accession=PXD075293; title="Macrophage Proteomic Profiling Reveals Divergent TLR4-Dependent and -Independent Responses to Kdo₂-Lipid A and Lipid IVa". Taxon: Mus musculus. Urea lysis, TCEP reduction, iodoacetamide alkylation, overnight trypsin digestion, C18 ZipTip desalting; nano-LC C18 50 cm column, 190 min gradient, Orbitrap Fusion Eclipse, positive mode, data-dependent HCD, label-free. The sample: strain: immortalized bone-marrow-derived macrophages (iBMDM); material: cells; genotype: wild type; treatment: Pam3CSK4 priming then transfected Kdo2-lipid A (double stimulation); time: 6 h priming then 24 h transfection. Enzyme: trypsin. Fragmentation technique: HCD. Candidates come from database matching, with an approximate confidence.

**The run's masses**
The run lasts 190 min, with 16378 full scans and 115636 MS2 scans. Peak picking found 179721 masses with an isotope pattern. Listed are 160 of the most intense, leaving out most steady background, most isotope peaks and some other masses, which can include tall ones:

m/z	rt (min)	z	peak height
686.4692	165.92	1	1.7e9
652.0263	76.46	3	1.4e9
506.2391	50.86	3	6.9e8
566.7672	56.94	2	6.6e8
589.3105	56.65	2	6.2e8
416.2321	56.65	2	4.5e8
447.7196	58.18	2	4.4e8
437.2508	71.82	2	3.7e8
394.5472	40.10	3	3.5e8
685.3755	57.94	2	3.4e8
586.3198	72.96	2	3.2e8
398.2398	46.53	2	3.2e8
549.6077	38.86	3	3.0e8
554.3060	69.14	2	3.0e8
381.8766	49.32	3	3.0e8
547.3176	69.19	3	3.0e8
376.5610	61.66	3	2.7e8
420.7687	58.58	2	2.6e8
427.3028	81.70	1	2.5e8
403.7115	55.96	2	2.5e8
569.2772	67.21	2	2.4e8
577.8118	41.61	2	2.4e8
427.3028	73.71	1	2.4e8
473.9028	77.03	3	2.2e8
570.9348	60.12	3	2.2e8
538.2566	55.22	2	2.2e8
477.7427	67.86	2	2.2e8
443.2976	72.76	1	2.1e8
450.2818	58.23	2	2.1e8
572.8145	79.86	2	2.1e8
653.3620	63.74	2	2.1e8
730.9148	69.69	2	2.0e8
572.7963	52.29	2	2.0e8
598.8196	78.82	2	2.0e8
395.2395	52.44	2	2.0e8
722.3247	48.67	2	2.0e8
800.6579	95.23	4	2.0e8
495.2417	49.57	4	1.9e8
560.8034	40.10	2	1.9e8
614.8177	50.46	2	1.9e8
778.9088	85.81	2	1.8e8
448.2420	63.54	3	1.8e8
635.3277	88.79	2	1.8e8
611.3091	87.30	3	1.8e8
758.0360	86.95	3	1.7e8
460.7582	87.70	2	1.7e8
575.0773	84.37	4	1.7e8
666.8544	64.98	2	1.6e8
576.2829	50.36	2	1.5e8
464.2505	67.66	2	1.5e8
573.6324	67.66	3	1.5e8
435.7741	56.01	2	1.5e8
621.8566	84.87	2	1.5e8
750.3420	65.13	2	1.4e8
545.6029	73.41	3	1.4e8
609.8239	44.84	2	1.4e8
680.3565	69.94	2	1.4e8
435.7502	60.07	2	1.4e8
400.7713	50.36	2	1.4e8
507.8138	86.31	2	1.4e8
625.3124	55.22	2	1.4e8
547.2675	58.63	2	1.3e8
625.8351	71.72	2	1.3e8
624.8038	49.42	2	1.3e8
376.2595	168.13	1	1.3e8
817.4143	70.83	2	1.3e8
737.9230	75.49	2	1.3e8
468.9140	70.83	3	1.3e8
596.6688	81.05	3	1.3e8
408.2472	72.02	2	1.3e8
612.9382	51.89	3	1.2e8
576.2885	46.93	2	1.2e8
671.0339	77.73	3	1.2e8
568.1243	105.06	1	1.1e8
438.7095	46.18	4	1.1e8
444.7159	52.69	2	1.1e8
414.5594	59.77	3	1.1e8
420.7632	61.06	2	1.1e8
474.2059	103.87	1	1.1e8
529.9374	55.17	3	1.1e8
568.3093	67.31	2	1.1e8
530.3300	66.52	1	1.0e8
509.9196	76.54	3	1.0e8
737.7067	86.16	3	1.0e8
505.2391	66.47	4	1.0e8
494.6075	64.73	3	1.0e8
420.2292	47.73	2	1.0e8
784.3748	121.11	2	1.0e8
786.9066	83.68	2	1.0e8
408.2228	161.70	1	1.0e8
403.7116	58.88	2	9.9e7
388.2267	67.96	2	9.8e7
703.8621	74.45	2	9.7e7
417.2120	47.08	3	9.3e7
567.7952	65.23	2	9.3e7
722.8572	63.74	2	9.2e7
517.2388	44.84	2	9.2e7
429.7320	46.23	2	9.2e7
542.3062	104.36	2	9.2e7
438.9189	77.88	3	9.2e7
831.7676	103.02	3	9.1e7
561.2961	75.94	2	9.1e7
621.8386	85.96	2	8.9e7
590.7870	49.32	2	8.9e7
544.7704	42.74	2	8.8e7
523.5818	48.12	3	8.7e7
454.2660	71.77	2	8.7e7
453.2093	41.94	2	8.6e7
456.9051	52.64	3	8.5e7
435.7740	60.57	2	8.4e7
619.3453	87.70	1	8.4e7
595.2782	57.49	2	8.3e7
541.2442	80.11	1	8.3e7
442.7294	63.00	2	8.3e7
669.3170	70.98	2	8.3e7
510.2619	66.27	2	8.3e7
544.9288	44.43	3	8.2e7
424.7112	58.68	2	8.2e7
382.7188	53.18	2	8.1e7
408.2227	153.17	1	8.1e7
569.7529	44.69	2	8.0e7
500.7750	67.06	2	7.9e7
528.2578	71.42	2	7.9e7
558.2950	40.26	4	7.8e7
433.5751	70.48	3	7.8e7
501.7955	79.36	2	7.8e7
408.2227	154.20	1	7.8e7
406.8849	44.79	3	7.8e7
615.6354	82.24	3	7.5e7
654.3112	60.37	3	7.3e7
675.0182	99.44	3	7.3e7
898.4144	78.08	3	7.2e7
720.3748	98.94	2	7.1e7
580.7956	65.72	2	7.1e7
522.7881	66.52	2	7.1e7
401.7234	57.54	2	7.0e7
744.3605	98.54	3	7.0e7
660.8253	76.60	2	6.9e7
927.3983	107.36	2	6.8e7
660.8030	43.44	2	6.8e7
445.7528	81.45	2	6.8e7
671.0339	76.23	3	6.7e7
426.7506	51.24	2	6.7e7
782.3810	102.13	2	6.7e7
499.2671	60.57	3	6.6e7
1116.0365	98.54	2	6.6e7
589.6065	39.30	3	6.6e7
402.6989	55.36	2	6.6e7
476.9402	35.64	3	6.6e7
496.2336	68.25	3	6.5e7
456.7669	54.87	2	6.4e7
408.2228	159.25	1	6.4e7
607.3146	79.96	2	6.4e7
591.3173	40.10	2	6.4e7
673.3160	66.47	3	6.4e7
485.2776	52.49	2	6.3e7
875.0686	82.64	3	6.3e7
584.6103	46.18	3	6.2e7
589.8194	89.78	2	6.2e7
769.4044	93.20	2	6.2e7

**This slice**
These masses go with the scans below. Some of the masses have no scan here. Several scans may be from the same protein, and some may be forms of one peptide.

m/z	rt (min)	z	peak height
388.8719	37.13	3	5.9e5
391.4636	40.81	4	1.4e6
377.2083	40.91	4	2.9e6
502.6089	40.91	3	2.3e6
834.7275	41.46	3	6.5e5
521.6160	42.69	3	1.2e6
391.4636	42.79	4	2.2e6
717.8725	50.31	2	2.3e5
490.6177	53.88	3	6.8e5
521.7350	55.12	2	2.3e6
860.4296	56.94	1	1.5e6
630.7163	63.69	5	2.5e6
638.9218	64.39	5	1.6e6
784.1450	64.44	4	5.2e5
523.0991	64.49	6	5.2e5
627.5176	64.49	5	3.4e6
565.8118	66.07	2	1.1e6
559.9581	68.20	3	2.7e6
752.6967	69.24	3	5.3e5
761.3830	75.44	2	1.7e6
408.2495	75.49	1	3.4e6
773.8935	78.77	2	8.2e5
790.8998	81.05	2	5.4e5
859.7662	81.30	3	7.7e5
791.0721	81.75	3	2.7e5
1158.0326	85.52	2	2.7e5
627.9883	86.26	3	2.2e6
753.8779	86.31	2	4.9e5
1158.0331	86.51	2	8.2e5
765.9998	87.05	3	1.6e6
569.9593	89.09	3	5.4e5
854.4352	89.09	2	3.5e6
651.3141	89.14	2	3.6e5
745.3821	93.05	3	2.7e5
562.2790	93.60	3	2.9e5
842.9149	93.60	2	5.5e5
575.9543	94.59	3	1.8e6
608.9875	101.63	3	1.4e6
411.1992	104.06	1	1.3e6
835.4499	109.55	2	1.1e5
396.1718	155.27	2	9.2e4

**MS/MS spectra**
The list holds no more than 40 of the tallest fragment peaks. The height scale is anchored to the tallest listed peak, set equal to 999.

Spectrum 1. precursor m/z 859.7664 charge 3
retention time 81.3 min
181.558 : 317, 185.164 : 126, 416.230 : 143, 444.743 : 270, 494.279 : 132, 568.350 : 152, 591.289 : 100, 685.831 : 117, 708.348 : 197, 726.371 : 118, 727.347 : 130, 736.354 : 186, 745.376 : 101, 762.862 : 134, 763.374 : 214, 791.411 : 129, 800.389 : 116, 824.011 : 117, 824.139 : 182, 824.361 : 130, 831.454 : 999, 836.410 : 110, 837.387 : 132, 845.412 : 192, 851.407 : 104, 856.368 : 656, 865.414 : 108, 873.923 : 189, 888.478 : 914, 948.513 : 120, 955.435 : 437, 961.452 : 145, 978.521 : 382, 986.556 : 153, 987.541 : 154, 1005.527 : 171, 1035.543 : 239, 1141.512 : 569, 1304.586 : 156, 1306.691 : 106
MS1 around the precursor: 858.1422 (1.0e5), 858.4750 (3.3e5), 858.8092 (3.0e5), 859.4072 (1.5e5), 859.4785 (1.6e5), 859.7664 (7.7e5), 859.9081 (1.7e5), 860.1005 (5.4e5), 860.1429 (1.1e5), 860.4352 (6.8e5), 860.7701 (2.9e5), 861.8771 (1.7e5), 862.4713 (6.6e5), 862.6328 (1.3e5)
Fragment annotation:
  416.230 y8 2+
  685.831 b12 2+
  727.347 b13-H2O 2+
  736.354 b13 2+
  800.389 b14 2+
  831.454 y8
  873.923 b15 2+
  978.521 y9
  1005.527 b9
Best hit: K[Carbamidomethyl]TPQGPPEIYSDTQFPSLQSTAK, less likely; alternatively KTPQGPPE[Carbamidomethyl]IYSDTQFPSLQSTAK, less likely; alternatively KTPQGPPEIYSD[Carbamidomethyl]TQFPSLQSTAK, less likely
The doubt is over which residue is modified.

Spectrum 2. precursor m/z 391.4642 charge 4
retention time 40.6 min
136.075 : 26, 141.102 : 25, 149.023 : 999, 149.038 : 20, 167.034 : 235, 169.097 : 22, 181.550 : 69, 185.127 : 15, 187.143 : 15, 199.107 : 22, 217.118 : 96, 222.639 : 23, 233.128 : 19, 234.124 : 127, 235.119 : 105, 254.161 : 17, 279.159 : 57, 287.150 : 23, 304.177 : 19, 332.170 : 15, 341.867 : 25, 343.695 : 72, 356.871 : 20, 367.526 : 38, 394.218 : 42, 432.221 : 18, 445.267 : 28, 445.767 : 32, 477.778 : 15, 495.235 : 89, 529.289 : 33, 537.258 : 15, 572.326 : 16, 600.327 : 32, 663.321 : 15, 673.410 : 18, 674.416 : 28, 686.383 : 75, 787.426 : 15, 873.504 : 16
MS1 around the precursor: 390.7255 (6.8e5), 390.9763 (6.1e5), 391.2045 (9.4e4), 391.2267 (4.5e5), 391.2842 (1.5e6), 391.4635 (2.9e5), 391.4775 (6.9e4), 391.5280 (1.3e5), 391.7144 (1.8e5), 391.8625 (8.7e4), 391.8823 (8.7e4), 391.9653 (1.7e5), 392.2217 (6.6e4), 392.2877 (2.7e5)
Fragment annotation:
  136.075 Imm-Y
  235.119 b2
  304.177 a3
  332.170 b3
  343.695 y5 2+
  356.871 y9 3+
  394.218 y6 2+
  495.235 b4
  663.321 b6
  686.383 y5
  787.426 y6
Best hit: PHPYPALTPEQK[Carbamidomethyl]K, about even; alternatively PHPYPALTPE[Carbamidomethyl]QKK, less likely
The doubt is over which residue is modified.

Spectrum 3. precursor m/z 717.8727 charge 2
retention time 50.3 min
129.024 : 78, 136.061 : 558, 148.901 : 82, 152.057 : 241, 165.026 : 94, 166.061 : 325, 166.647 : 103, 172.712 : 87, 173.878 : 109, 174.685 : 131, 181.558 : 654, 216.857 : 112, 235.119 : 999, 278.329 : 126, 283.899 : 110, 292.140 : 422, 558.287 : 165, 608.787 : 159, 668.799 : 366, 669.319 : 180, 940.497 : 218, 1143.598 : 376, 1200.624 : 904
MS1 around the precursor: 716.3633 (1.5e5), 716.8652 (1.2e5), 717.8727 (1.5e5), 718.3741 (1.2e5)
Fragment annotation:
  235.119 b2
  558.287 y4
  940.497 y8
  1200.624 y10
Best hit: PHPYPALTPE[Carbamidomethyl]QK, less likely

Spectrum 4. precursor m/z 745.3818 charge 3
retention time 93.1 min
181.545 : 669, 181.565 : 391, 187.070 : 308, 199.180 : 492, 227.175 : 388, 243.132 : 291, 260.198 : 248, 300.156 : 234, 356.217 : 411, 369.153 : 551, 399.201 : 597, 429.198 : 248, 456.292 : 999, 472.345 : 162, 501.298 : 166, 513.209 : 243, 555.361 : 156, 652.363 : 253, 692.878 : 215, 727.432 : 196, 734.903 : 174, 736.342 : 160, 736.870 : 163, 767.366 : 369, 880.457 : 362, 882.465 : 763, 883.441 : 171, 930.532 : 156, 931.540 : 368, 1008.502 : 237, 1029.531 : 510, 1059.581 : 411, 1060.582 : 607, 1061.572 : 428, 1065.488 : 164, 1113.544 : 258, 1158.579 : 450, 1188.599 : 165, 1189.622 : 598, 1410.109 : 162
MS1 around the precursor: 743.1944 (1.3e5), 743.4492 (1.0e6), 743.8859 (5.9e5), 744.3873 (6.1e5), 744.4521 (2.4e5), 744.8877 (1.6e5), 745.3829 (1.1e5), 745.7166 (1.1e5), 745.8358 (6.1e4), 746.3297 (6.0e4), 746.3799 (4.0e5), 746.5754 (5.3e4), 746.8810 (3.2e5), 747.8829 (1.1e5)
Fragment annotation:
  243.132 b2
  300.156 b3
  429.198 b4
  767.366 y6
  880.457 y7
  1008.502 y8
  1113.544 b10
Best hit: ELGEKADELQLQLFQTESR, highly likely

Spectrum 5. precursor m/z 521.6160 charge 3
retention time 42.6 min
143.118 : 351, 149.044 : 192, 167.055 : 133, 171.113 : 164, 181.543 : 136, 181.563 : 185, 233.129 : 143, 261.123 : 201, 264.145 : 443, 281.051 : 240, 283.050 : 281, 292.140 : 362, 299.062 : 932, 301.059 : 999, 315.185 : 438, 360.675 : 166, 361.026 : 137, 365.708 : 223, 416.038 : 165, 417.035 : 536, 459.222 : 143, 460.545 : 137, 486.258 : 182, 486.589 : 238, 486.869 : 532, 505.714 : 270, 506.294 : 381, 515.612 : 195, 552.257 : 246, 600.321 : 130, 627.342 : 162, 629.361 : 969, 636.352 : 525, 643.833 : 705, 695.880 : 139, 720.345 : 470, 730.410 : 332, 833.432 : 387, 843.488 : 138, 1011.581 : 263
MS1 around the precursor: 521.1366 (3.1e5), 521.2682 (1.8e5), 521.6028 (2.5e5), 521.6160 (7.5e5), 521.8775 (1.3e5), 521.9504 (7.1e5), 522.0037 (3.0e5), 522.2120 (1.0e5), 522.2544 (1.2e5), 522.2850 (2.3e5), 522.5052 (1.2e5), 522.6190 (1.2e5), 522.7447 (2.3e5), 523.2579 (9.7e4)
Fragment annotation:
  233.129 internal-PY-CO
  261.123 internal-PY
  264.145 a2
  292.140 b2
  315.185 y5 2+
  360.675 b6 2+
  365.708 y6 2+
  506.294 y9 2+
  515.612 p-H2O 3+
  552.257 b4
  627.342 y11-H2O 2+
  629.361 y5
  636.352 y11 2+
  720.345 b6
  730.410 y6
  833.432 b7
  843.488 y7
  1011.581 y9
Best hit: PH[Carbamidomethyl]PYPALTPEQKK, less likely; alternatively [Carbamidomethyl]-PHPYPALTPEQKK, less likely
The doubt is over which residue is modified.

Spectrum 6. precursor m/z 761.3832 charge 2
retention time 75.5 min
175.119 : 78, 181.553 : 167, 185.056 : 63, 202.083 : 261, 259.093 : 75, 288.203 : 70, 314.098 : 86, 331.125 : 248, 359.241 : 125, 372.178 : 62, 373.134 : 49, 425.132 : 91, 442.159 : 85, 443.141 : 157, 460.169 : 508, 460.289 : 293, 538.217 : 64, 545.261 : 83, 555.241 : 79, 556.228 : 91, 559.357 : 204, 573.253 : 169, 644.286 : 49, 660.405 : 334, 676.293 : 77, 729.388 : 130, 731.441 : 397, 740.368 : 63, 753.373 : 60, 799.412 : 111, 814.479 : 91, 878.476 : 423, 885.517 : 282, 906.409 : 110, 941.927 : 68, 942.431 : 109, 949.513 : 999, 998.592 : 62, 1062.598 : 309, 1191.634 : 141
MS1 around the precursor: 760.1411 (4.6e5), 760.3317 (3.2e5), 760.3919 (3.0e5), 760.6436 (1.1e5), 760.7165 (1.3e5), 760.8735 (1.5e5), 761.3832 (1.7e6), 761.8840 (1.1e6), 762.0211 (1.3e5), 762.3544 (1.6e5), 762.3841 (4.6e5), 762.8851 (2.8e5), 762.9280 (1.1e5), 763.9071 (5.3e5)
Fragment annotation:
  175.119 y1
  185.056 b2-NH3
  202.083 b2
  259.093 internal-EE
  288.203 y2
  314.098 b3-NH3
  331.125 b3
  359.241 y3
  372.178 internal-EEI
  373.134 internal-NEE
  442.159 b4-H2O
  443.141 b4-NH3
  460.169 b4
  460.289 y4
  555.241 b5-H2O
  556.228 b5-NH3
  559.357 y5
  573.253 b5
  644.286 b6
  660.405 y6
  729.388 p-CH4SO 2+
  731.441 y7
  814.479 y8-CH4SO
  878.476 y8
  885.517 y9-CH4SO
  949.513 y9
  1062.598 y10
  1191.634 y11
Best hit: SNEEIAM[Oxidation]ATVTALR, almost certain

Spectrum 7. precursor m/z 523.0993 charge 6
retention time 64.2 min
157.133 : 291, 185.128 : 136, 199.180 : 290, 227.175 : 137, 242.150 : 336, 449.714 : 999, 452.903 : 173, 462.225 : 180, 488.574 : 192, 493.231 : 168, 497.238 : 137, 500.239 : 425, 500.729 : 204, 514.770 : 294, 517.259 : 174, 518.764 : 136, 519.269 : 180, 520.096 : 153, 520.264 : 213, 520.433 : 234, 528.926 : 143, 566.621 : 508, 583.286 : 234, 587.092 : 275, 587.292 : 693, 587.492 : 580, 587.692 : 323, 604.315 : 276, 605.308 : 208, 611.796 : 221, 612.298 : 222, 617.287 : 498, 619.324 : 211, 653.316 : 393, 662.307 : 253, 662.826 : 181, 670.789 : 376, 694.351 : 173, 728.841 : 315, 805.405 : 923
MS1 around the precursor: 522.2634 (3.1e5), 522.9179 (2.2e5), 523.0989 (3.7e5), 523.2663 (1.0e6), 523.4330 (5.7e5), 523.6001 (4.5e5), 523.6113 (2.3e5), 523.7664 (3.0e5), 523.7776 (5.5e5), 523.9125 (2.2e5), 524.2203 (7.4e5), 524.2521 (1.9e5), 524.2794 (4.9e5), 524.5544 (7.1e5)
Fragment annotation:
  157.133 a2
  185.128 b2
  199.180 internal-LL-CO
  227.175 internal-LL
  449.714 y8 2+
  462.225 b8 2+
  500.239 y9 2+
  518.764 b9 2+
  520.096 p-H2O 6+
  520.264 p-NH3 6+
  520.433 p-NH3 6+ 13C
  528.926 y14 3+
  566.621 y15 3+
  583.286 b10 2+
  604.315 y16 3+
  611.796 b11 2+
  612.298 b11 2+ 13C
  653.316 b12-H2O 2+
  728.841 y13 2+
Best hit: ALSDHHVYLEGTLLKPNM[Oxidation]VTPGHAC[Carbamidomethyl]TQK, highly likely

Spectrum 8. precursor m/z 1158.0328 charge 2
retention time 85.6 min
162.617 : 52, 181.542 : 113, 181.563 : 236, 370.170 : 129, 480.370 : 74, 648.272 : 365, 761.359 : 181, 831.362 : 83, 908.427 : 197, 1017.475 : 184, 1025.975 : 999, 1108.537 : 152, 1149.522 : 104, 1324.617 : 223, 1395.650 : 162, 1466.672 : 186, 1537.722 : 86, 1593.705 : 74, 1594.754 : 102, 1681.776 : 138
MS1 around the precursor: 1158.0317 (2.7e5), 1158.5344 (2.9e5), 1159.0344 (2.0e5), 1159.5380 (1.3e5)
Fragment annotation:
  370.170 internal-PSGQ
  648.272 y5
  761.359 y6
  831.362 b9-H2O
  908.427 y7
  1017.475 y20-NH3 2+
  1025.975 y20 2+
  1108.537 y9
  1149.522 p-NH3 2+
  1324.617 y11
  1395.650 y12
  1466.672 y13
  1537.722 y14
  1594.754 y15
  1681.776 y16
Best hit: YTPSGQSGAAASESLFISNH[Carbamidomethyl]AY, more likely than not

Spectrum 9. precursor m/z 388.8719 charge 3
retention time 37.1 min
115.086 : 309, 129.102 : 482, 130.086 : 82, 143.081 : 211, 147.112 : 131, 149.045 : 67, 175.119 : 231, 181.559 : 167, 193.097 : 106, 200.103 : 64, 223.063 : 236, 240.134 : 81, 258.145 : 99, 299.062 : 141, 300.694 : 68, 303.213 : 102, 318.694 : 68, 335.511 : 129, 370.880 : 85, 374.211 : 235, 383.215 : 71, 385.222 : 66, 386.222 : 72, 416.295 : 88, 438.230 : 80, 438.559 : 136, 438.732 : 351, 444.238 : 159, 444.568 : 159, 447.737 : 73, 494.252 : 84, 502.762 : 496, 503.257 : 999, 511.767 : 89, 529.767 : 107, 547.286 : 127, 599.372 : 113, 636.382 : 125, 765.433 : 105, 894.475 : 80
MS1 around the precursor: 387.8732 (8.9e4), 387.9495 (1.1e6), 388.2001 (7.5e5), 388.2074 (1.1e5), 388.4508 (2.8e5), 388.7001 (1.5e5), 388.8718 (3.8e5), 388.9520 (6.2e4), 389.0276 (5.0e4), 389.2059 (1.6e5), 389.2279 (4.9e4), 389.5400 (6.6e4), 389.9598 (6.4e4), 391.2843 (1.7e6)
Fragment annotation: -
Best hit: no peptide assigned

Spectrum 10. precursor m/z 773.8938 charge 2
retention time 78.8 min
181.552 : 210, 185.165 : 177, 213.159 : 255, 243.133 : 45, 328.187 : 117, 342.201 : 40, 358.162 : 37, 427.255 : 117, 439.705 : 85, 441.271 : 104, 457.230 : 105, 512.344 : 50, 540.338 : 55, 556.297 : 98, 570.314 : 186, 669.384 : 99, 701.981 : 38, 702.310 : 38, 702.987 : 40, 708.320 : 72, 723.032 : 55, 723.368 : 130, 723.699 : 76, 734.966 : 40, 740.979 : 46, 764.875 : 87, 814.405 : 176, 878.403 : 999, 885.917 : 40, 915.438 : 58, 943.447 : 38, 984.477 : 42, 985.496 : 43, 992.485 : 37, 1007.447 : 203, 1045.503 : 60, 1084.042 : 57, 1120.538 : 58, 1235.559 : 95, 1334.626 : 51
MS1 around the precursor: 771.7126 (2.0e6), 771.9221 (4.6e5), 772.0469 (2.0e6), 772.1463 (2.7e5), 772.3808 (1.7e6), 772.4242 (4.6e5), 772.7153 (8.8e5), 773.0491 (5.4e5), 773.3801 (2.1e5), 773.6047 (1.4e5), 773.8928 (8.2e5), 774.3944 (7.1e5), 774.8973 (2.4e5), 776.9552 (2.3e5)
Fragment annotation:
  185.165 a2
  213.159 b2
  243.133 internal-LE
  328.187 internal-LVD
  358.162 internal-DLE
  427.255 b4
  439.705 y8 2+
  441.271 internal-LVDL
  457.230 internal-VDLE
  512.344 a5
  540.338 b5
  669.384 b6
  878.403 y8
  1007.447 y9
  1120.538 y10
  1235.559 y11
  1334.626 y12
Best hit: VLVDLEP[Oxidation]GTMDSVR, about even; alternatively VLVDLEPGTM[Oxidation]DSVR, about even
The doubt is over which residue is modified.

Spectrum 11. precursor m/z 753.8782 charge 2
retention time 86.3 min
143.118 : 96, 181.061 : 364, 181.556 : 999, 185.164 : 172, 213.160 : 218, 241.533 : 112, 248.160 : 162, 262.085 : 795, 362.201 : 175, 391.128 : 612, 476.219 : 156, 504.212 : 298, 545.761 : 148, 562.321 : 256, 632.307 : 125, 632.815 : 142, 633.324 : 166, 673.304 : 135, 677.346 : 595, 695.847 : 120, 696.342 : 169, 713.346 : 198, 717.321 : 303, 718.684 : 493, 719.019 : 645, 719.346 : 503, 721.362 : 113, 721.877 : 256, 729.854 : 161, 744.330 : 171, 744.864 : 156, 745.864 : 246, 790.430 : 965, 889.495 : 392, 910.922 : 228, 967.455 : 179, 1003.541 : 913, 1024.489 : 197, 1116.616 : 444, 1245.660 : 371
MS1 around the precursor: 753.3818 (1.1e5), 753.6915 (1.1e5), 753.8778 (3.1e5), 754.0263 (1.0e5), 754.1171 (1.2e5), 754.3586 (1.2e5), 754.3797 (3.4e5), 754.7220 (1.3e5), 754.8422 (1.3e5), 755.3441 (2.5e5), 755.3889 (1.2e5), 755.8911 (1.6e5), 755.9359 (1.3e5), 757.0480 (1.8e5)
Fragment annotation:
  185.164 internal-VL-CO
  213.160 internal-VL
  248.160 y2
  262.085 b2
  362.201 y3
  391.128 b3
  476.219 a4
  504.212 b4
  562.321 y5
  677.346 y6
  717.321 b6
  721.877 p-CH4SO 2+
  744.864 p-H2O 2+
  790.430 y7
  889.495 y8
  1003.541 y9
  1116.616 y10
  1245.660 y11
Best hit: NM[Oxidation]ELNVLDSLNTK, almost certain

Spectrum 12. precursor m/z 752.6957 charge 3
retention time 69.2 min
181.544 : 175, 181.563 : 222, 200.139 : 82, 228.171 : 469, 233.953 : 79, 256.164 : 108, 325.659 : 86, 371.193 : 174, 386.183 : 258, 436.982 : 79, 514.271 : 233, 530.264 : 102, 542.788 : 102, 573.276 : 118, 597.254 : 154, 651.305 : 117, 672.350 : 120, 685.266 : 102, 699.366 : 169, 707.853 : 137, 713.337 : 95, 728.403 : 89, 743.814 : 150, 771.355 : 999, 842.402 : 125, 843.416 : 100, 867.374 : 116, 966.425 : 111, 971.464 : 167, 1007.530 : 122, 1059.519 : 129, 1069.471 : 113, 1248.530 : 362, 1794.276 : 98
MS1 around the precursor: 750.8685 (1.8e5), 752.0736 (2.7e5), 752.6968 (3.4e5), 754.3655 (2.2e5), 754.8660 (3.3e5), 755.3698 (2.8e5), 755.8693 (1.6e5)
Fragment annotation:
  371.193 internal-IQE
  386.183 y7 2+
  514.271 y5
  542.788 b9 2+
  771.355 y7
  842.402 y8
  971.464 b8
Best hit: IRESIQEDLAEEAPC[Carbamidomethyl]PQGGR isolated at M+1, highly likely

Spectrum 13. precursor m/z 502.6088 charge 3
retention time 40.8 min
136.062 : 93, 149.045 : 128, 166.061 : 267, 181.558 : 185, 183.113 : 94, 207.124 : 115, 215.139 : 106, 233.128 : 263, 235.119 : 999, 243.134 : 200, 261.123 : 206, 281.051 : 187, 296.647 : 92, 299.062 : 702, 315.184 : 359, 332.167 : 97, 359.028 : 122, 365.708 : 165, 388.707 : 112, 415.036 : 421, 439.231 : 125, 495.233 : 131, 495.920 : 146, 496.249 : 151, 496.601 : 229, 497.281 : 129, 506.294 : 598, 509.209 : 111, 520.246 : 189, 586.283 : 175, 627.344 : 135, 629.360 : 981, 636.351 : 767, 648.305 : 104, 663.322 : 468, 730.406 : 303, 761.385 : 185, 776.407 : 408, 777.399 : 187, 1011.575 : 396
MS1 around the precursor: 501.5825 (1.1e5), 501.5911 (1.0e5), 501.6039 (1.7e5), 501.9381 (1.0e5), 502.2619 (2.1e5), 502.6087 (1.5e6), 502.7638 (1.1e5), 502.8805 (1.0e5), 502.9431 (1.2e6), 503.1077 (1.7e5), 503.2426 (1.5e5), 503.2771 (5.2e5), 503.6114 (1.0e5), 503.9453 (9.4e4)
Fragment annotation:
  207.124 a2
  215.139 internal-LT
  233.128 internal-PY-CO
  235.119 b2
  261.123 internal-PY
  296.647 b5 2+
  315.184 y5 2+
  365.708 y6 2+
  388.707 b7 2+
  439.231 b8 2+
  495.233 b4
  496.601 p-H2O 3+
  506.294 y9 2+
  627.344 y11-H2O 2+
  629.360 y5
  636.351 y11 2+
  663.322 b6
  730.406 y6
  776.407 b7
  1011.575 y9
Best hit: PHPYPALTPEQKK, almost certain

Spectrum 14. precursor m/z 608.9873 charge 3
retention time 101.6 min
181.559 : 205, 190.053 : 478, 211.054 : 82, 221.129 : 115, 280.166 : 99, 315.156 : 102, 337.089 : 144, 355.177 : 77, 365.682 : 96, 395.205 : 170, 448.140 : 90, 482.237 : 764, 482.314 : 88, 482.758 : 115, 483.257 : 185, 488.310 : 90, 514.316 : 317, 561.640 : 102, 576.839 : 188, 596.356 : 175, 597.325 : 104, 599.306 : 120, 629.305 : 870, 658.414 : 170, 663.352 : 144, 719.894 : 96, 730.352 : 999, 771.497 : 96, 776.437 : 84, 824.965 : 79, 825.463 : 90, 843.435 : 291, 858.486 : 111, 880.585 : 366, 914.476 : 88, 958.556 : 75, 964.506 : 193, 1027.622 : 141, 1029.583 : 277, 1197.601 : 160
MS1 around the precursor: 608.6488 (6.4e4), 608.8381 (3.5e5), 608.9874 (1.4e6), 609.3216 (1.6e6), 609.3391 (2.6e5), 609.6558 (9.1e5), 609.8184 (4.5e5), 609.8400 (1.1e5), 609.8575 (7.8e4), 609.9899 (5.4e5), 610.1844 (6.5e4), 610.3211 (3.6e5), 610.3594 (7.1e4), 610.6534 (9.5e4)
Fragment annotation:
  315.156 y5 2+
  355.177 internal-PWA
  365.682 y6 2+
  395.205 y3
  482.237 y4
  482.758 b8-H2O 2+
  483.257 b8-NH3 2+
  599.306 y10 2+
  629.305 y5
  663.352 y11 2+
  719.894 y12 2+
  730.352 y6
  776.437 y13 2+
  843.435 y7
  914.476 y8
  964.506 b8-H2O
  1197.601 y10
Best hit: C[Carbamidomethyl]P[Oxidation]LLKPWALTFSYGR, highly likely

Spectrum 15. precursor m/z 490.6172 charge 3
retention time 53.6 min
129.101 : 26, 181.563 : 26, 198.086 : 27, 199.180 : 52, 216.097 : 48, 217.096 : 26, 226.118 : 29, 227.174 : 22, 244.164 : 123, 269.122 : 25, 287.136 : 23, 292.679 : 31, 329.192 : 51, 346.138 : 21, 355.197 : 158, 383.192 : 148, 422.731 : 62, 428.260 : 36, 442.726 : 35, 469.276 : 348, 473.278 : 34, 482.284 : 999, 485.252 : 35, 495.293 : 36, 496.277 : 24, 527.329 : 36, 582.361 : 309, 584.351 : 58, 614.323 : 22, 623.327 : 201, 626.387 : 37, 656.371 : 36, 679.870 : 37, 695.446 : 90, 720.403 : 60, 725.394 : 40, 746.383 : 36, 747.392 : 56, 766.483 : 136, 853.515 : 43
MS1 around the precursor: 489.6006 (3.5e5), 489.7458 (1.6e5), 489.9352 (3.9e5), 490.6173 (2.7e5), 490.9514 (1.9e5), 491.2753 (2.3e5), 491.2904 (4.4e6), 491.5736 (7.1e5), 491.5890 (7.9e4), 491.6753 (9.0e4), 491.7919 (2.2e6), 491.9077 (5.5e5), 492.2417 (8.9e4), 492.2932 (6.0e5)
Fragment annotation:
  129.101 y1-H2O
  355.197 a4
  383.192 b4
Best hit: IGPDNLPYVQILK, about even
Likely also present: QSAILPQPK, 2+, precursor 491.29. Ions: b2 216.097, y2 244.164, b3 287.136, y4 469.276, y5 582.361, y6 695.446, y7 766.483, y8 853.515

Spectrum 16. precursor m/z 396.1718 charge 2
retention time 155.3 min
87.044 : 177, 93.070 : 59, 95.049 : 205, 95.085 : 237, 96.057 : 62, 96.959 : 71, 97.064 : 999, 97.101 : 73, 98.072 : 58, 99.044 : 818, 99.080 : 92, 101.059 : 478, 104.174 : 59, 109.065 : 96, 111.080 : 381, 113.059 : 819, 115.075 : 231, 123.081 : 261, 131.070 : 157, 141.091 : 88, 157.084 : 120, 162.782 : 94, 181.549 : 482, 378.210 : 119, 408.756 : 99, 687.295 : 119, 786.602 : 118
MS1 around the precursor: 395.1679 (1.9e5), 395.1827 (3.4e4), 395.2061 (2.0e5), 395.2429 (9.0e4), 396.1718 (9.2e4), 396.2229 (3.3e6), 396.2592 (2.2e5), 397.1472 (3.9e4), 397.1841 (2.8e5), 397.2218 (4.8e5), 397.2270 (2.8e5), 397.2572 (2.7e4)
Fragment annotation: -
Best hit: no peptide assigned

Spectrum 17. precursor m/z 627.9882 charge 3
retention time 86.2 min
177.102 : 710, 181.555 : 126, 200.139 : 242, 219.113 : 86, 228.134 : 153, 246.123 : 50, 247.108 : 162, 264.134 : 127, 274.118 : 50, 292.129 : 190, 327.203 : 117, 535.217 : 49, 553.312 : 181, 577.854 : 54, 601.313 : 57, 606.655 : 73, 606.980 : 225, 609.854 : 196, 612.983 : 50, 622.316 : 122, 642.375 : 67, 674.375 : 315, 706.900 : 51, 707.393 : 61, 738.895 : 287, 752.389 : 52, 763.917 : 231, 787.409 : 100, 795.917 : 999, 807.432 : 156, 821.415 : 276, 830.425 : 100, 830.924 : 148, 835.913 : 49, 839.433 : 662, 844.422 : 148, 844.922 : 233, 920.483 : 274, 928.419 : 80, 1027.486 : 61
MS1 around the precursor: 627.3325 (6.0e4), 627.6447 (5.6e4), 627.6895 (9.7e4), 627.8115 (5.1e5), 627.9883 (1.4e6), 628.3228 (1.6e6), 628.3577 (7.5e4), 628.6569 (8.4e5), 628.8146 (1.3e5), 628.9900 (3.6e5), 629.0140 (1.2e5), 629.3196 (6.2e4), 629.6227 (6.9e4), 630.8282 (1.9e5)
Fragment annotation:
  177.102 a1
  264.134 a2
  274.118 b2-H2O
  292.129 b2
  535.217 b4
  553.312 y10 2+
  577.854 y11-CH4SO 2+
  606.655 p-CH4SO 3+
  609.854 y11 2+
  622.316 p-NH3 3+
  642.375 y12-CH4SO 2+
  674.375 y12 2+
  706.900 y13-CH4SO 2+
  738.895 y13 2+
  763.917 y14-CH4SO 2+
  787.409 y14-NH3 2+
  795.917 y14 2+
  807.432 y15-CH4SO 2+
  830.425 y15-H2O 2+
  830.924 y15-NH3 2+
  839.433 y15 2+
Best hit: [Carbamidomethyl]-FSNEEIAM[Oxidation]ATVTALRR, less likely

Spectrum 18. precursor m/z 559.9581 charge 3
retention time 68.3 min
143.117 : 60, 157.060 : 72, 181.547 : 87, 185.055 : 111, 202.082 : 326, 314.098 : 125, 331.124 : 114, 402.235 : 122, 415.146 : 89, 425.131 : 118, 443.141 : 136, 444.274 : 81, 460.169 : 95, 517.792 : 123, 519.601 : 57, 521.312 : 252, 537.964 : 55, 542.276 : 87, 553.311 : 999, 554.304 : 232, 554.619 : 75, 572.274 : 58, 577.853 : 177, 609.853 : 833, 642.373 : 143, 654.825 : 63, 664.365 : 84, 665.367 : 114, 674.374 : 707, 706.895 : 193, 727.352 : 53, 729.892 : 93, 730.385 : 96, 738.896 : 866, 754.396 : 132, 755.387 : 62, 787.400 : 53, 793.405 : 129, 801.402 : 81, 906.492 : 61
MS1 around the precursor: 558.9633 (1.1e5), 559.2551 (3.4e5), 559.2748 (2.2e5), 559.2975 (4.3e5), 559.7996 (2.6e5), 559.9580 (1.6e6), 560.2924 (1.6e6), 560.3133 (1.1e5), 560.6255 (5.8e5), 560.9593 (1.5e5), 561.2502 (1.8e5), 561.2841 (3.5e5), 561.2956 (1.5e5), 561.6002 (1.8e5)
Relative to scan 6, the neutral mass is about 156.10 Da heavier. Shared peaks include scan 6's b2, b3 and b4.
Fragment annotation:
  185.055 b2-NH3
  202.082 b2
  314.098 b3-NH3
  331.124 b3
  443.141 b4-NH3
  444.274 y8 2+
  460.169 b4
  517.792 y9 2+
  521.312 y10-CH4SO 2+
  553.311 y10 2+
  577.853 y11-CH4SO 2+
  609.853 y11 2+
  642.373 y12-CH4SO 2+
  665.367 y12-H2O 2+
  674.374 y12 2+
  706.895 y13-CH4SO 2+
  729.892 y13-H2O 2+
  730.385 y13-NH3 2+
  738.896 y13 2+
  787.400 y14-NH3 2+
Best hit: SNEEIAM[Oxidation]ATVTALRR, highly likely

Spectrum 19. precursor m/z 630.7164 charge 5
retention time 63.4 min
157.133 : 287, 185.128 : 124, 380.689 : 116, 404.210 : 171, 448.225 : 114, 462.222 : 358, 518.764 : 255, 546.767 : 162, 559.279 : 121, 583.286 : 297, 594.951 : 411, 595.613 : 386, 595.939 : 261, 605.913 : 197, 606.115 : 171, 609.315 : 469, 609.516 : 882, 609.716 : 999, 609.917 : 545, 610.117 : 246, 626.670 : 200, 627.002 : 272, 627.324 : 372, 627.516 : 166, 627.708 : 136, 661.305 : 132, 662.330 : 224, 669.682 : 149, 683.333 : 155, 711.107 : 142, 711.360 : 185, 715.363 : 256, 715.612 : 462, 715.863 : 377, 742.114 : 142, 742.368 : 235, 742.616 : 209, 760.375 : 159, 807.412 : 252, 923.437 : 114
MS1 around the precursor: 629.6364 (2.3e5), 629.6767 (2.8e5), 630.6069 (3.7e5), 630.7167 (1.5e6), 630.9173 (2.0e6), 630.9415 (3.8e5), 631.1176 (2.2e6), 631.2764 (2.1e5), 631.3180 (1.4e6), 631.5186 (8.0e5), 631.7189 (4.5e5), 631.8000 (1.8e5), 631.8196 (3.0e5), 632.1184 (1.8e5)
Fragment annotation: -
Best hit: unassigned

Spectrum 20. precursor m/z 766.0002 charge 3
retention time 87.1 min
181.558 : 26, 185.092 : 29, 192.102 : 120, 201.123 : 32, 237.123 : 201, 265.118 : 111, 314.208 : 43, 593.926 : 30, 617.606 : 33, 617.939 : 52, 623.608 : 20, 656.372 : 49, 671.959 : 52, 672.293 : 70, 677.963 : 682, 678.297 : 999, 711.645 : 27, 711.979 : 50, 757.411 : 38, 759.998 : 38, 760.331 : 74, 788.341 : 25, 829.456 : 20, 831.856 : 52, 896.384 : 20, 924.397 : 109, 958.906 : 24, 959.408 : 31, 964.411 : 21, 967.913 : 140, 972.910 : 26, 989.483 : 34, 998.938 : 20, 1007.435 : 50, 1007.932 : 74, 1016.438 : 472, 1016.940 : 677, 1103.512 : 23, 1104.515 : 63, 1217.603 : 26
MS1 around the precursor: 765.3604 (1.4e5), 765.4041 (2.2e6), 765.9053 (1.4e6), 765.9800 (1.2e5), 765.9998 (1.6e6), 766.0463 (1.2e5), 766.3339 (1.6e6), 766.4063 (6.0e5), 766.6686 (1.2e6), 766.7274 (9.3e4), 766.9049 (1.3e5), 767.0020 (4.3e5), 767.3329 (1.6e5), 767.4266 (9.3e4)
Fragment annotation:
  237.123 a2
  265.118 b2
  677.963 y20 3+
  678.297 y20 3+ 13C
  711.645 y21 3+
  711.979 y21 3+ 13C
  759.998 p-H2O 3+
  760.331 p-NH3 3+
  788.341 y15 2+
  831.856 y16 2+
  924.397 y18 2+
  958.906 y19-H2O 2+
  959.408 y19-NH3 2+
  967.913 y19 2+
  1007.435 y20-H2O 2+
  1007.932 y20-NH3 2+
  1016.438 y20 2+
  1016.940 y20 2+ 13C
Best hit: YTPSGQSGAAASESLFISNHAY + a calcium ion in place of two protons (+37.947 Da) (site open), about even

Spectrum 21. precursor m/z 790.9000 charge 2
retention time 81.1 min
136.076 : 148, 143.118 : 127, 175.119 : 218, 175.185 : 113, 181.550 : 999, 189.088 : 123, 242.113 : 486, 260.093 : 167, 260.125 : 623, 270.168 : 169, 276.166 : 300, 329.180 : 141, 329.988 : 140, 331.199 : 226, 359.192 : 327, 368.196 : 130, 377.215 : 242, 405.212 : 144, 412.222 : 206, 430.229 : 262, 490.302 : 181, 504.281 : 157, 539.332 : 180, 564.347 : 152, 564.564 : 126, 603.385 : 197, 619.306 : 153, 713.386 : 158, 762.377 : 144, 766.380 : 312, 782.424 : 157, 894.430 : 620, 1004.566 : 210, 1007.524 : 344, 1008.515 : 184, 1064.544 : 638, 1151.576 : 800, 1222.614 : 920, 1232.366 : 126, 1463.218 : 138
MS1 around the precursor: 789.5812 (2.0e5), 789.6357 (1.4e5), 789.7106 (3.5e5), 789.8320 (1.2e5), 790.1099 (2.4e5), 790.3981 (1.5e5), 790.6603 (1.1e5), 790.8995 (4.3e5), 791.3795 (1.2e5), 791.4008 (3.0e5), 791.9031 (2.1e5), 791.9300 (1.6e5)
Fragment annotation:
  175.119 y1
  189.088 b2
  242.113 b3-H2O
  260.125 b3
  276.166 y2
  331.199 a4
  359.192 b4
  405.212 y3
  412.222 b5-H2O
  430.229 b5
  504.281 y4
  619.306 y5
  766.380 y6
  894.430 y7
  1007.524 y8
  1064.544 y9
  1151.576 y10
  1222.614 y11
Best hit: TSAVASGLQFDVETR, almost certain

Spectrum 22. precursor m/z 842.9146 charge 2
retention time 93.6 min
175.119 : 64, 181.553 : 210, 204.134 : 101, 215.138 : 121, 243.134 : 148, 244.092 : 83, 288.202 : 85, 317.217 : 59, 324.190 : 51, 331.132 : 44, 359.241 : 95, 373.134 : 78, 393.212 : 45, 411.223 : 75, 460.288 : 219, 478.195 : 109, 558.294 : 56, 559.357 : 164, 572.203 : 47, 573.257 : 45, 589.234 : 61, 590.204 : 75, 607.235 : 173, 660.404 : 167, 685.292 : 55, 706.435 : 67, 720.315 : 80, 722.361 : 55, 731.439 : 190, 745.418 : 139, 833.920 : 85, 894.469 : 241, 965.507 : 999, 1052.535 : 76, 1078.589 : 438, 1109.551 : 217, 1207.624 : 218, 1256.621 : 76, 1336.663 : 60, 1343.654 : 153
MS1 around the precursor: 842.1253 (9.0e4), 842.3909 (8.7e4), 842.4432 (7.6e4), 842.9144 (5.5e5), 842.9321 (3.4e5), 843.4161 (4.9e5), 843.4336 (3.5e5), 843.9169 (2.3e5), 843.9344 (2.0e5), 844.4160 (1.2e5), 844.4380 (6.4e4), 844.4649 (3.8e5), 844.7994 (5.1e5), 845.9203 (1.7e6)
Compared with scan 6, the neutral mass is about 163.06 Da heavier. Shared peaks include that scan's y1, y2, y3, y4, y5, y6 and y7.
Fragment annotation:
  175.119 y1
  215.138 internal-EI-CO
  243.134 internal-EI
  244.092 internal-NE
  288.202 y2
  359.241 y3
  373.134 internal-NEE
  460.288 y4
  478.195 b4
  559.357 y5
  589.234 b5-H2O
  590.204 b5-NH3
  607.235 b5
  660.404 y6
  720.315 b6
  731.439 y7
  833.920 p-H2O 2+
  894.469 y8
  965.507 y9
  1078.589 y10
  1207.624 y11
  1336.663 y12
Best hit: FSNEEIAM[Dioxidation]ATVTALR, highly likely

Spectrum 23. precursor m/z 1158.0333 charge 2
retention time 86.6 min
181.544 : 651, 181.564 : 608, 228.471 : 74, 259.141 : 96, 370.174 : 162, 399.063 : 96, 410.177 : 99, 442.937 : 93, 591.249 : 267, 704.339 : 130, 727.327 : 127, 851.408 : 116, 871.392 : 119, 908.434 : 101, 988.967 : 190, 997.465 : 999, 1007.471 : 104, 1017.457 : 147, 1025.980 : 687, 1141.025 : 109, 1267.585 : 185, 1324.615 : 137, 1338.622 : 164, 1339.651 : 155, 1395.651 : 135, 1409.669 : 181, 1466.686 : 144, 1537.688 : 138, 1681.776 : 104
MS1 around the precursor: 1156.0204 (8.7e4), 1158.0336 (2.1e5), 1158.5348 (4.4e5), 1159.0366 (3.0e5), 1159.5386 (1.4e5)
Fragment annotation:
  370.174 internal-PSGQ
  410.177 internal-SNHA
  591.249 y5
  704.339 y6
  851.408 y7
  1017.457 y20-NH3 2+
  1025.980 y20 2+
  1324.615 y11
  1395.651 y12
  1466.686 y13
  1681.776 y16
Best hit: YTPSGQSGAAASE[Carbamidomethyl]SLFISNHAY, less likely

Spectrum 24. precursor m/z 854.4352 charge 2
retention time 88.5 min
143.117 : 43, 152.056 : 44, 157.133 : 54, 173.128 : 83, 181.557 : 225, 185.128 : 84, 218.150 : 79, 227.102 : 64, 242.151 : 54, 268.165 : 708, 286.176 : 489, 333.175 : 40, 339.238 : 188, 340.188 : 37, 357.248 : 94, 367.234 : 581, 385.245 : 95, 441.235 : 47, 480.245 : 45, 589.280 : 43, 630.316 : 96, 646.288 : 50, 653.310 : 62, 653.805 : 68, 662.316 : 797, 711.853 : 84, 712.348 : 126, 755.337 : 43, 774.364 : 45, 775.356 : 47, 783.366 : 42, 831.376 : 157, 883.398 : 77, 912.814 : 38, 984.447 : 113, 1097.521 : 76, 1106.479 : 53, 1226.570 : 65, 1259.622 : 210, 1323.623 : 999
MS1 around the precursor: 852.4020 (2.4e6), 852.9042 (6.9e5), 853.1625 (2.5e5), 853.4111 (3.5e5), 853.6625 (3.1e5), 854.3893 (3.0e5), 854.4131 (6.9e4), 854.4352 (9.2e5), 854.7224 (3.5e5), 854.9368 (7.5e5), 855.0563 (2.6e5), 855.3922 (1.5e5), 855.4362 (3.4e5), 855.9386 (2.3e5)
Fragment annotation:
  157.133 a2
  185.128 b2
  218.150 y2
  227.102 internal-PE
  268.165 b3-H2O
  286.176 b3
  333.175 y3
  340.188 internal-PEL
  357.248 a4
  367.234 b4-H2O
  385.245 b4
  441.235 internal-PELT
  480.245 y4
  630.316 y11-CH4SO 2+
  653.310 y11-H2O 2+
  653.805 y11-NH3 2+
  662.316 y11 2+
  711.853 y12 2+
  755.337 y6
  883.398 y7
  984.447 y8
  1097.521 y9
  1226.570 y10
  1259.622 y11-CH4SO
  1323.623 y11
Best hit: ALTVPELTQQM[Oxidation]FDAK, almost certain

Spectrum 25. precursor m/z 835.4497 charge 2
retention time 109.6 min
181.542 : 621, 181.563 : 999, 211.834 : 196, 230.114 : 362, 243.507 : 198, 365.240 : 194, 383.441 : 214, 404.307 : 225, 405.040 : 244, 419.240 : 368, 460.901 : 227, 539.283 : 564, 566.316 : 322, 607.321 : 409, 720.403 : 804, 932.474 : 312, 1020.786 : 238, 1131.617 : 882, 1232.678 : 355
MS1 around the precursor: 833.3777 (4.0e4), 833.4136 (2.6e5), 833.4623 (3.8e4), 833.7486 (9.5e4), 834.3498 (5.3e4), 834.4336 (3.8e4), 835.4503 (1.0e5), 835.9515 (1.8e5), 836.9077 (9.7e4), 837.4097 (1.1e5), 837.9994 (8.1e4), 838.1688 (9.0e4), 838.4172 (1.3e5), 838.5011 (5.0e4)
Fragment annotation:
  230.114 internal-QT
  419.240 y3
  539.283 b5
  566.316 y10 2+
  607.321 y5
  720.403 y6
  932.474 b9-H2O
  1131.617 y10
  1232.678 y11
Best hit: [Gln->pyro-Glu]-QVVQTPNTVLSTPFR, highly likely

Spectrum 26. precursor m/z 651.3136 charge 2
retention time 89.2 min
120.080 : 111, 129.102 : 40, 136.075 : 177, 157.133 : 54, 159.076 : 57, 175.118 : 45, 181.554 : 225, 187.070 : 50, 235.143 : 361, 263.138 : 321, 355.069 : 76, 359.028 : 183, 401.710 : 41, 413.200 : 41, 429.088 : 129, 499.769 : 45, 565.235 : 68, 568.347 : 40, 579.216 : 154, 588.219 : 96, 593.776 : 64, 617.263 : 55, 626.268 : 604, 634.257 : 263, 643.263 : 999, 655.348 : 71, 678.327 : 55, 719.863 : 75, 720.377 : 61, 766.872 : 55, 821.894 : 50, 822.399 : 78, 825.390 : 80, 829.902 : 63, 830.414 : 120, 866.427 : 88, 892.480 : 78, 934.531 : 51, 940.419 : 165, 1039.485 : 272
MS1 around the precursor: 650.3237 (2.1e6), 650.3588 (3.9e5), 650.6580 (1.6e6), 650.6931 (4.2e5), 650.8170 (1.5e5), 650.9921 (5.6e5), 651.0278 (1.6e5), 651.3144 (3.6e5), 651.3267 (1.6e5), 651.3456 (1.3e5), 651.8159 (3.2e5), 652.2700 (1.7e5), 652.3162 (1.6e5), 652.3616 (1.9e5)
Fragment annotation:
  120.080 Imm-F
  136.075 Imm-Y
  175.118 y1
  235.143 a2
  263.138 b2
  413.200 y6 2+
  565.235 y4
  678.327 y5
  825.390 y6
  940.419 y7
  1039.485 y8
Best hit: YVVDFLM[Oxidation]ENR, almost certain

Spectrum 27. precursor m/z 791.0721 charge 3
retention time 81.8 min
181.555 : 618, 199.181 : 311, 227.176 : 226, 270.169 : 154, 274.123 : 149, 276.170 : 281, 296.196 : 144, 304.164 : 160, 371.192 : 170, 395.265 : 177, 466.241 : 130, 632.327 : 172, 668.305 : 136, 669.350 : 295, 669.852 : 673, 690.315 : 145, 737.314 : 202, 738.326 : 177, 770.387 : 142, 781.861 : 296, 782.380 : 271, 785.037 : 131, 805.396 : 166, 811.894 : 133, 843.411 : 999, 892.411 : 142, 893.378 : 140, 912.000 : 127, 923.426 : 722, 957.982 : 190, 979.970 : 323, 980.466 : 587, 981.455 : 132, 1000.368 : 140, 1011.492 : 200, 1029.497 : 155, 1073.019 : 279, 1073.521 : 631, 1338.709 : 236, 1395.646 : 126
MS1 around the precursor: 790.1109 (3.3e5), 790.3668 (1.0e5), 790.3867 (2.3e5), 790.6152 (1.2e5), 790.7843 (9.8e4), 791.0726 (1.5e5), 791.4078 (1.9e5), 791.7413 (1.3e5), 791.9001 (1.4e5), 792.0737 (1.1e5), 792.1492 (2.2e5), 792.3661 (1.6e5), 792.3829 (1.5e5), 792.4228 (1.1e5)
Fragment annotation:
  199.181 a2
  227.176 b2
  296.196 b3-H2O
  395.265 b4-H2O
  843.411 y15 2+
  923.426 y16 2+
  979.970 y17 2+
  980.466 y17 2+ 13C
  1029.497 y18 2+
  1073.019 y19 2+
  1073.521 y19 2+ 13C
Best hit: LLSVLC[Carbamidomethyl]PEESM[Oxidation]IHSSAQIVNK, highly likely

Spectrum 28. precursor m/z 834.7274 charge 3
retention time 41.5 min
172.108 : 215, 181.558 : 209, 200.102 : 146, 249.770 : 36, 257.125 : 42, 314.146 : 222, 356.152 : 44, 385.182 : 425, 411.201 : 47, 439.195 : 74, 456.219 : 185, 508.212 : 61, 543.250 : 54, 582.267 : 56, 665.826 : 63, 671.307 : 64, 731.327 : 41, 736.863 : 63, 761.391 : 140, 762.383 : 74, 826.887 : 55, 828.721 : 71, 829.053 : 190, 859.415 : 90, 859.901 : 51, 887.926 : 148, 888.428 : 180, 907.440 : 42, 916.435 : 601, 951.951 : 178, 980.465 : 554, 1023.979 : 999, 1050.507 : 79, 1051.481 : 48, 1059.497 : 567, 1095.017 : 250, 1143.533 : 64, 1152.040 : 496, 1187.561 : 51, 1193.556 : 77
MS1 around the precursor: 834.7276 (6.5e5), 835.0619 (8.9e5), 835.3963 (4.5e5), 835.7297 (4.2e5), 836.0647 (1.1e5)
Fragment annotation:
  172.108 a2
  200.102 b2
  257.125 internal-ANA
  314.146 b3
  385.182 b4
  439.195 b5-NH3
  456.219 b5
  543.250 b6
  582.267 b7-H2O
  665.826 y15 2+
  671.307 b8
  736.863 y17 2+
  761.391 y9
  828.721 p-H2O 3+
  829.053 p-NH3 3+
  859.415 y20 2+
  887.926 y21 2+
  888.428 y21 2+ 13C
  916.435 y22 2+
  951.951 y23 2+
  980.465 y24 2+
  1023.979 y25 2+
  1059.497 y26 2+
  1095.017 y27 2+
  1143.533 y28-NH3 2+
  1152.040 y28 2+
  1187.561 y29 2+
Best hit: [Carbamidomethyl]-AANAASGAGGSSAAAGSRPGDGGSLGSGAR, less likely

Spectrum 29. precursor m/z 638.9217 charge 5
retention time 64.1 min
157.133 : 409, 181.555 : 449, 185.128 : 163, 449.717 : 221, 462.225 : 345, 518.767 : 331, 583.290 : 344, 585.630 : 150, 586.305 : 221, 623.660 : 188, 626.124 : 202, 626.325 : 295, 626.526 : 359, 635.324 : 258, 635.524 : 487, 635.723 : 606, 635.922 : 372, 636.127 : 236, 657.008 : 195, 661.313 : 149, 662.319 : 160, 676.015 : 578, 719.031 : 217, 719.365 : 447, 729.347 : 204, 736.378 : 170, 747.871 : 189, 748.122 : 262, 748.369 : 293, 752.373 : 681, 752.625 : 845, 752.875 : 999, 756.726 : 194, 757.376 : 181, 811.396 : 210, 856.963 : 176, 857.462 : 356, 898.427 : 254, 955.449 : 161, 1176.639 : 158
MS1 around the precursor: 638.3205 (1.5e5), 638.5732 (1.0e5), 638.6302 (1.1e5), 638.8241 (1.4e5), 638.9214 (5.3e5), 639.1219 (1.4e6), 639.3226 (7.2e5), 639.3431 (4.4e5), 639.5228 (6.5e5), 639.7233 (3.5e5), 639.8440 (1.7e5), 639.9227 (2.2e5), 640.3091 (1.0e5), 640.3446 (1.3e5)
Fragment annotation:
  157.133 a2
  185.128 b2
  449.717 y8 2+
  462.225 b8 2+
  518.767 b9 2+
  583.290 b10 2+
  585.630 y15 3+
  626.124 p-CH4SO 5+
  626.325 p-CH4SO 5+ 13C
  626.526 p-CH4SO 5+ 13C2
  635.324 p-H2O 5+
  635.524 p-NH3 5+
  635.723 p-NH3 5+ 13C
  635.922 p-NH3 5+ 13C2
  636.127 p-NH3 5+ 13C3
  657.008 y17 3+
  661.313 b6
  662.319 b12 2+
  676.015 y18 3+
  719.031 y19 3+
  719.365 y19 3+ 13C
  756.726 y20 3+
  898.427 y8
Best hit: ALSDHHVYLEGTLLK[Carbamidomethyl]PNM[Oxidation]VTPGHAC[Carbamidomethyl]TQK, less likely

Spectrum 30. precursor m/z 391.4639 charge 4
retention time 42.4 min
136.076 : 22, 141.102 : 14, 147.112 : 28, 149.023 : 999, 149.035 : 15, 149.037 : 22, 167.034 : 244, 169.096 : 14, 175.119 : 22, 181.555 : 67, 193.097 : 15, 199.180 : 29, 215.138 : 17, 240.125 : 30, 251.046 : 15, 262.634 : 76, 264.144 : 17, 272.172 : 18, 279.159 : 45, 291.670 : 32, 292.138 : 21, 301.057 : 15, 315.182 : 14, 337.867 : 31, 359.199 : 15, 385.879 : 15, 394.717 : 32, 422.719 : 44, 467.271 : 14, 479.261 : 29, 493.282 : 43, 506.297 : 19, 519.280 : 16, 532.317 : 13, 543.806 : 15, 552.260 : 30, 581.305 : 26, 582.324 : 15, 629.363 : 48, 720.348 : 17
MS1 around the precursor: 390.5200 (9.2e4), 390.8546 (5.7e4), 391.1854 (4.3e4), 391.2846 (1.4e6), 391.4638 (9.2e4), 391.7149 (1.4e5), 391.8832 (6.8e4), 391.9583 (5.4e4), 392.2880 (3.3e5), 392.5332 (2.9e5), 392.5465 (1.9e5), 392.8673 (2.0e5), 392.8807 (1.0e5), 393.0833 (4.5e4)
Fragment annotation:
  136.076 Imm-Y
  147.112 y1
  264.144 a2
  292.138 b2
  315.182 y5 2+
  337.867 y9 3+
  506.297 y9 2+
  532.317 y4
  552.260 b4
  629.363 y5
  720.348 b6
Best hit: [Carbamidomethyl]-PHPYPALTPEQKK, less likely

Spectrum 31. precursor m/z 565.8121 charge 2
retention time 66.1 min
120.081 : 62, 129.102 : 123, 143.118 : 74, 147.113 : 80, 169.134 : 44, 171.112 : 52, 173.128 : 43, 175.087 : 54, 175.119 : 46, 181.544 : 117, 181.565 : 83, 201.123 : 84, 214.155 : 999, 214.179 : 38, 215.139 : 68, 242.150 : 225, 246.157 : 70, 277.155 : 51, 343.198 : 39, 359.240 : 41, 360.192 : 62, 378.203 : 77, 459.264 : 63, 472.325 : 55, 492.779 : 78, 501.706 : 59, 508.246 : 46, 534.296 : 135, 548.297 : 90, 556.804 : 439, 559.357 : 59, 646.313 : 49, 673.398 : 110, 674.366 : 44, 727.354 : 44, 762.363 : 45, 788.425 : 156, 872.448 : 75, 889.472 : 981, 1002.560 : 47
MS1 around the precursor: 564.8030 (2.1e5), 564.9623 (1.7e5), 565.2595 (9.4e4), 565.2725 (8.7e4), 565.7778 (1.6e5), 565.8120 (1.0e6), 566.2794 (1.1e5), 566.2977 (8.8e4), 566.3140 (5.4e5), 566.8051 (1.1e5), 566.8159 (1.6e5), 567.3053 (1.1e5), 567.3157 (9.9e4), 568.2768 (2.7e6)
Fragment annotation:
  143.118 a1
  171.112 b1
  173.128 internal-TV-CO
  175.119 y1
  201.123 internal-TV
  214.155 a2
  242.150 b2
  246.157 y2
  277.155 b5-H2O 2+
  343.198 b3
  556.804 p-H2O 2+
  788.425 y7
  872.448 y8-NH3
  889.472 y8
Best hit: [Acetyl]-KATVEVTNAR, almost certain

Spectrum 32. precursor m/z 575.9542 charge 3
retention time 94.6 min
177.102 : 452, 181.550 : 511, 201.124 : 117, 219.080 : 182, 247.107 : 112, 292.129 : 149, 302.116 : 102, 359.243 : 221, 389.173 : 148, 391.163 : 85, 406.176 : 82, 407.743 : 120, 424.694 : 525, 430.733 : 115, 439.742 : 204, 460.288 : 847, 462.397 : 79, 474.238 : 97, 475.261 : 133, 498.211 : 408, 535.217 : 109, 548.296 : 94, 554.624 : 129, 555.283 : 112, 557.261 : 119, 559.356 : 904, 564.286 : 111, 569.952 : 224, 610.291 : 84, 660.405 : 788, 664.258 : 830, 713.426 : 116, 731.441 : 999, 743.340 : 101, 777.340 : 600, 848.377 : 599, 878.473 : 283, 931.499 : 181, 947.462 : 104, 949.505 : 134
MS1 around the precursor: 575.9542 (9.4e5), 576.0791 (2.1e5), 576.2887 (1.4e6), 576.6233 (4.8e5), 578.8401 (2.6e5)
Fragment annotation:
  177.102 a1
  201.124 internal-TV
  219.080 internal-AM[Oxidation]
  292.129 b2
  359.243 y3
  391.163 internal-AM[Oxidation]AT
  406.176 b3
  407.743 y8-CH4SO 2+
  430.733 y8-H2O 2+
  439.742 y8 2+
  460.288 y4
  475.261 y9 2+
  535.217 b4
  554.624 p-CH4SO 3+
  559.356 y5
  569.952 p-H2O 3+
  660.405 y6
  664.258 b5
  713.426 y7-H2O
  731.441 y7
  777.340 b6
  848.377 b7
  878.473 y8
  931.499 y9-H2O
  949.505 y9
Best hit: [Carbamidomethyl]-FSNEEIAM[Oxidation]ATVTALR, about even; alternatively FSNE[Carbamidomethyl]EIAM[Oxidation]ATVTALR, less likely
The doubt is over which residue is modified.

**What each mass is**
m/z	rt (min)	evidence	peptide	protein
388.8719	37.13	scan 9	unknown	-
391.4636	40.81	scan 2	PHPYPALTPEQK[Carbamidomethyl]K (only a guess)	Aldoa, if the peptide is right
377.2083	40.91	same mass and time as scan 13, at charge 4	PHPYPALTPEQKK	Aldoa
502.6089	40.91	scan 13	PHPYPALTPEQKK	Aldoa
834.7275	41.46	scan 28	[Carbamidomethyl]-AANAASGAGGSSAAAGSRPGDGGSLGSGAR (only a guess)	Cdv3, if the peptide is right
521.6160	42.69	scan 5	PH[Carbamidomethyl]PYPALTPEQKK (only a guess)	Aldoa, if the peptide is right
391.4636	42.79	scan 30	[Carbamidomethyl]-PHPYPALTPEQKK (only a guess)	Aldoa, if the peptide is right
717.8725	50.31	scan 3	PHPYPALTPE[Carbamidomethyl]QK (only a guess)	Aldoa, if the peptide is right
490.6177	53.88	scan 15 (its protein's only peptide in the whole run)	IGPDNLPYVQILK (uncertain)	Fgfr1, if the peptide is right (rests on one peptide)
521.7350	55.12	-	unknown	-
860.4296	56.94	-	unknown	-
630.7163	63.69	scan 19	unknown	-
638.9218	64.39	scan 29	ALSDHHVYLEGTLLK[Carbamidomethyl]PNM[Oxidation]VTPGHAC[Carbamidomethyl]TQK (only a guess)	Aldoa, if the peptide is right
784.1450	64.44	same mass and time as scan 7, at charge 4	ALSDHHVYLEGTLLKPNM[Oxidation]VTPGHAC[Carbamidomethyl]TQK	Aldoa
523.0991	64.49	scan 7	ALSDHHVYLEGTLLKPNM[Oxidation]VTPGHAC[Carbamidomethyl]TQK	Aldoa
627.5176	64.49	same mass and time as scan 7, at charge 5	ALSDHHVYLEGTLLKPNM[Oxidation]VTPGHAC[Carbamidomethyl]TQK	Aldoa
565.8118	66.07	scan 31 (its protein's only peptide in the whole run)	[Acetyl]-KATVEVTNAR	Clk4 (rests on one peptide)
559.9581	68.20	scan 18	SNEEIAM[Oxidation]ATVTALRR	Aldoa
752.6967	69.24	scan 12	IRESIQEDLAEEAPC[Carbamidomethyl]PQGGR isolated at M+1	Inppl1
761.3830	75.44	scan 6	SNEEIAM[Oxidation]ATVTALR	Aldoa
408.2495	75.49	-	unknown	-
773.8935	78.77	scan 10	VLVDLEP[Oxidation]GTMDSVR (site uncertain)	Tubb4b (or a close relative)
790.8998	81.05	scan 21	TSAVASGLQFDVETR	Wdfy2
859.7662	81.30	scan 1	K[Carbamidomethyl]TPQGPPEIYSDTQFPSLQSTAK (only a guess)	Cdv3, if the peptide is right
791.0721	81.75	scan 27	LLSVLC[Carbamidomethyl]PEESM[Oxidation]IHSSAQIVNK	Eif2b3
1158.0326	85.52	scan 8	YTPSGQSGAAASESLFISNH[Carbamidomethyl]AY (uncertain)	Aldoa, if the peptide is right
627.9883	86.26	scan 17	[Carbamidomethyl]-FSNEEIAM[Oxidation]ATVTALRR (only a guess)	Aldoa, if the peptide is right
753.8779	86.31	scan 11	NM[Oxidation]ELNVLDSLNTK	Ap3d1
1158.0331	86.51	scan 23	YTPSGQSGAAASE[Carbamidomethyl]SLFISNHAY (only a guess)	Aldoa, if the peptide is right
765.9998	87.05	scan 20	YTPSGQSGAAASESLFISNHAY with a calcium ion in place of two protons (+37.947 Da); the site is not settled (only a guess)	Aldoa, if the peptide is right
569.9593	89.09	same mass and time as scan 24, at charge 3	ALTVPELTQQM[Oxidation]FDAK	Tubb4b (or a close relative)
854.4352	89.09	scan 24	ALTVPELTQQM[Oxidation]FDAK	Tubb4b (or a close relative)
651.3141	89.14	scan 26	YVVDFLM[Oxidation]ENR	Eif2b3
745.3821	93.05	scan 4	ELGEKADELQLQLFQTESR	Card9
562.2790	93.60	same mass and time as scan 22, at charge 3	FSNEEIAM[Dioxidation]ATVTALR	Aldoa
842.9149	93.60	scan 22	FSNEEIAM[Dioxidation]ATVTALR	Aldoa
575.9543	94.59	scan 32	[Carbamidomethyl]-FSNEEIAM[Oxidation]ATVTALR (only a guess)	Aldoa, if the peptide is right
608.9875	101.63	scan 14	C[Carbamidomethyl]P[Oxidation]LLKPWALTFSYGR	Aldoa
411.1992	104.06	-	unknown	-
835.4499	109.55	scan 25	[Gln->pyro-Glu]-QVVQTPNTVLSTPFR	Cdc5l
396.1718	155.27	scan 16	unknown	-

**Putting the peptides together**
- Scans 6, 7, 13, 14, 18 and 22: 6 peptides of Fructose-bisphosphate aldolase A (Aldoa, P05064). These scans cover residues 2-14, 216-259 and 290-304 of its 364 residues. Scans 2, 3, 5, 8, 17, 20, 23, 29, 30 and 32 may belong here too.
- Scans 10 and 24: 2 peptides of Tubulin beta-4B chain (Tubb4b, P68372). These scans cover residues 64-77 and 283-297 of its 445 residues. Each could also come from a close relative.
- Scans 26 and 27: 2 peptides of Translation initiation factor eIF2B subunit gamma (Eif2b3, B1AUN2). These scans cover residues 210-219 and 329-349 of its 452 residues.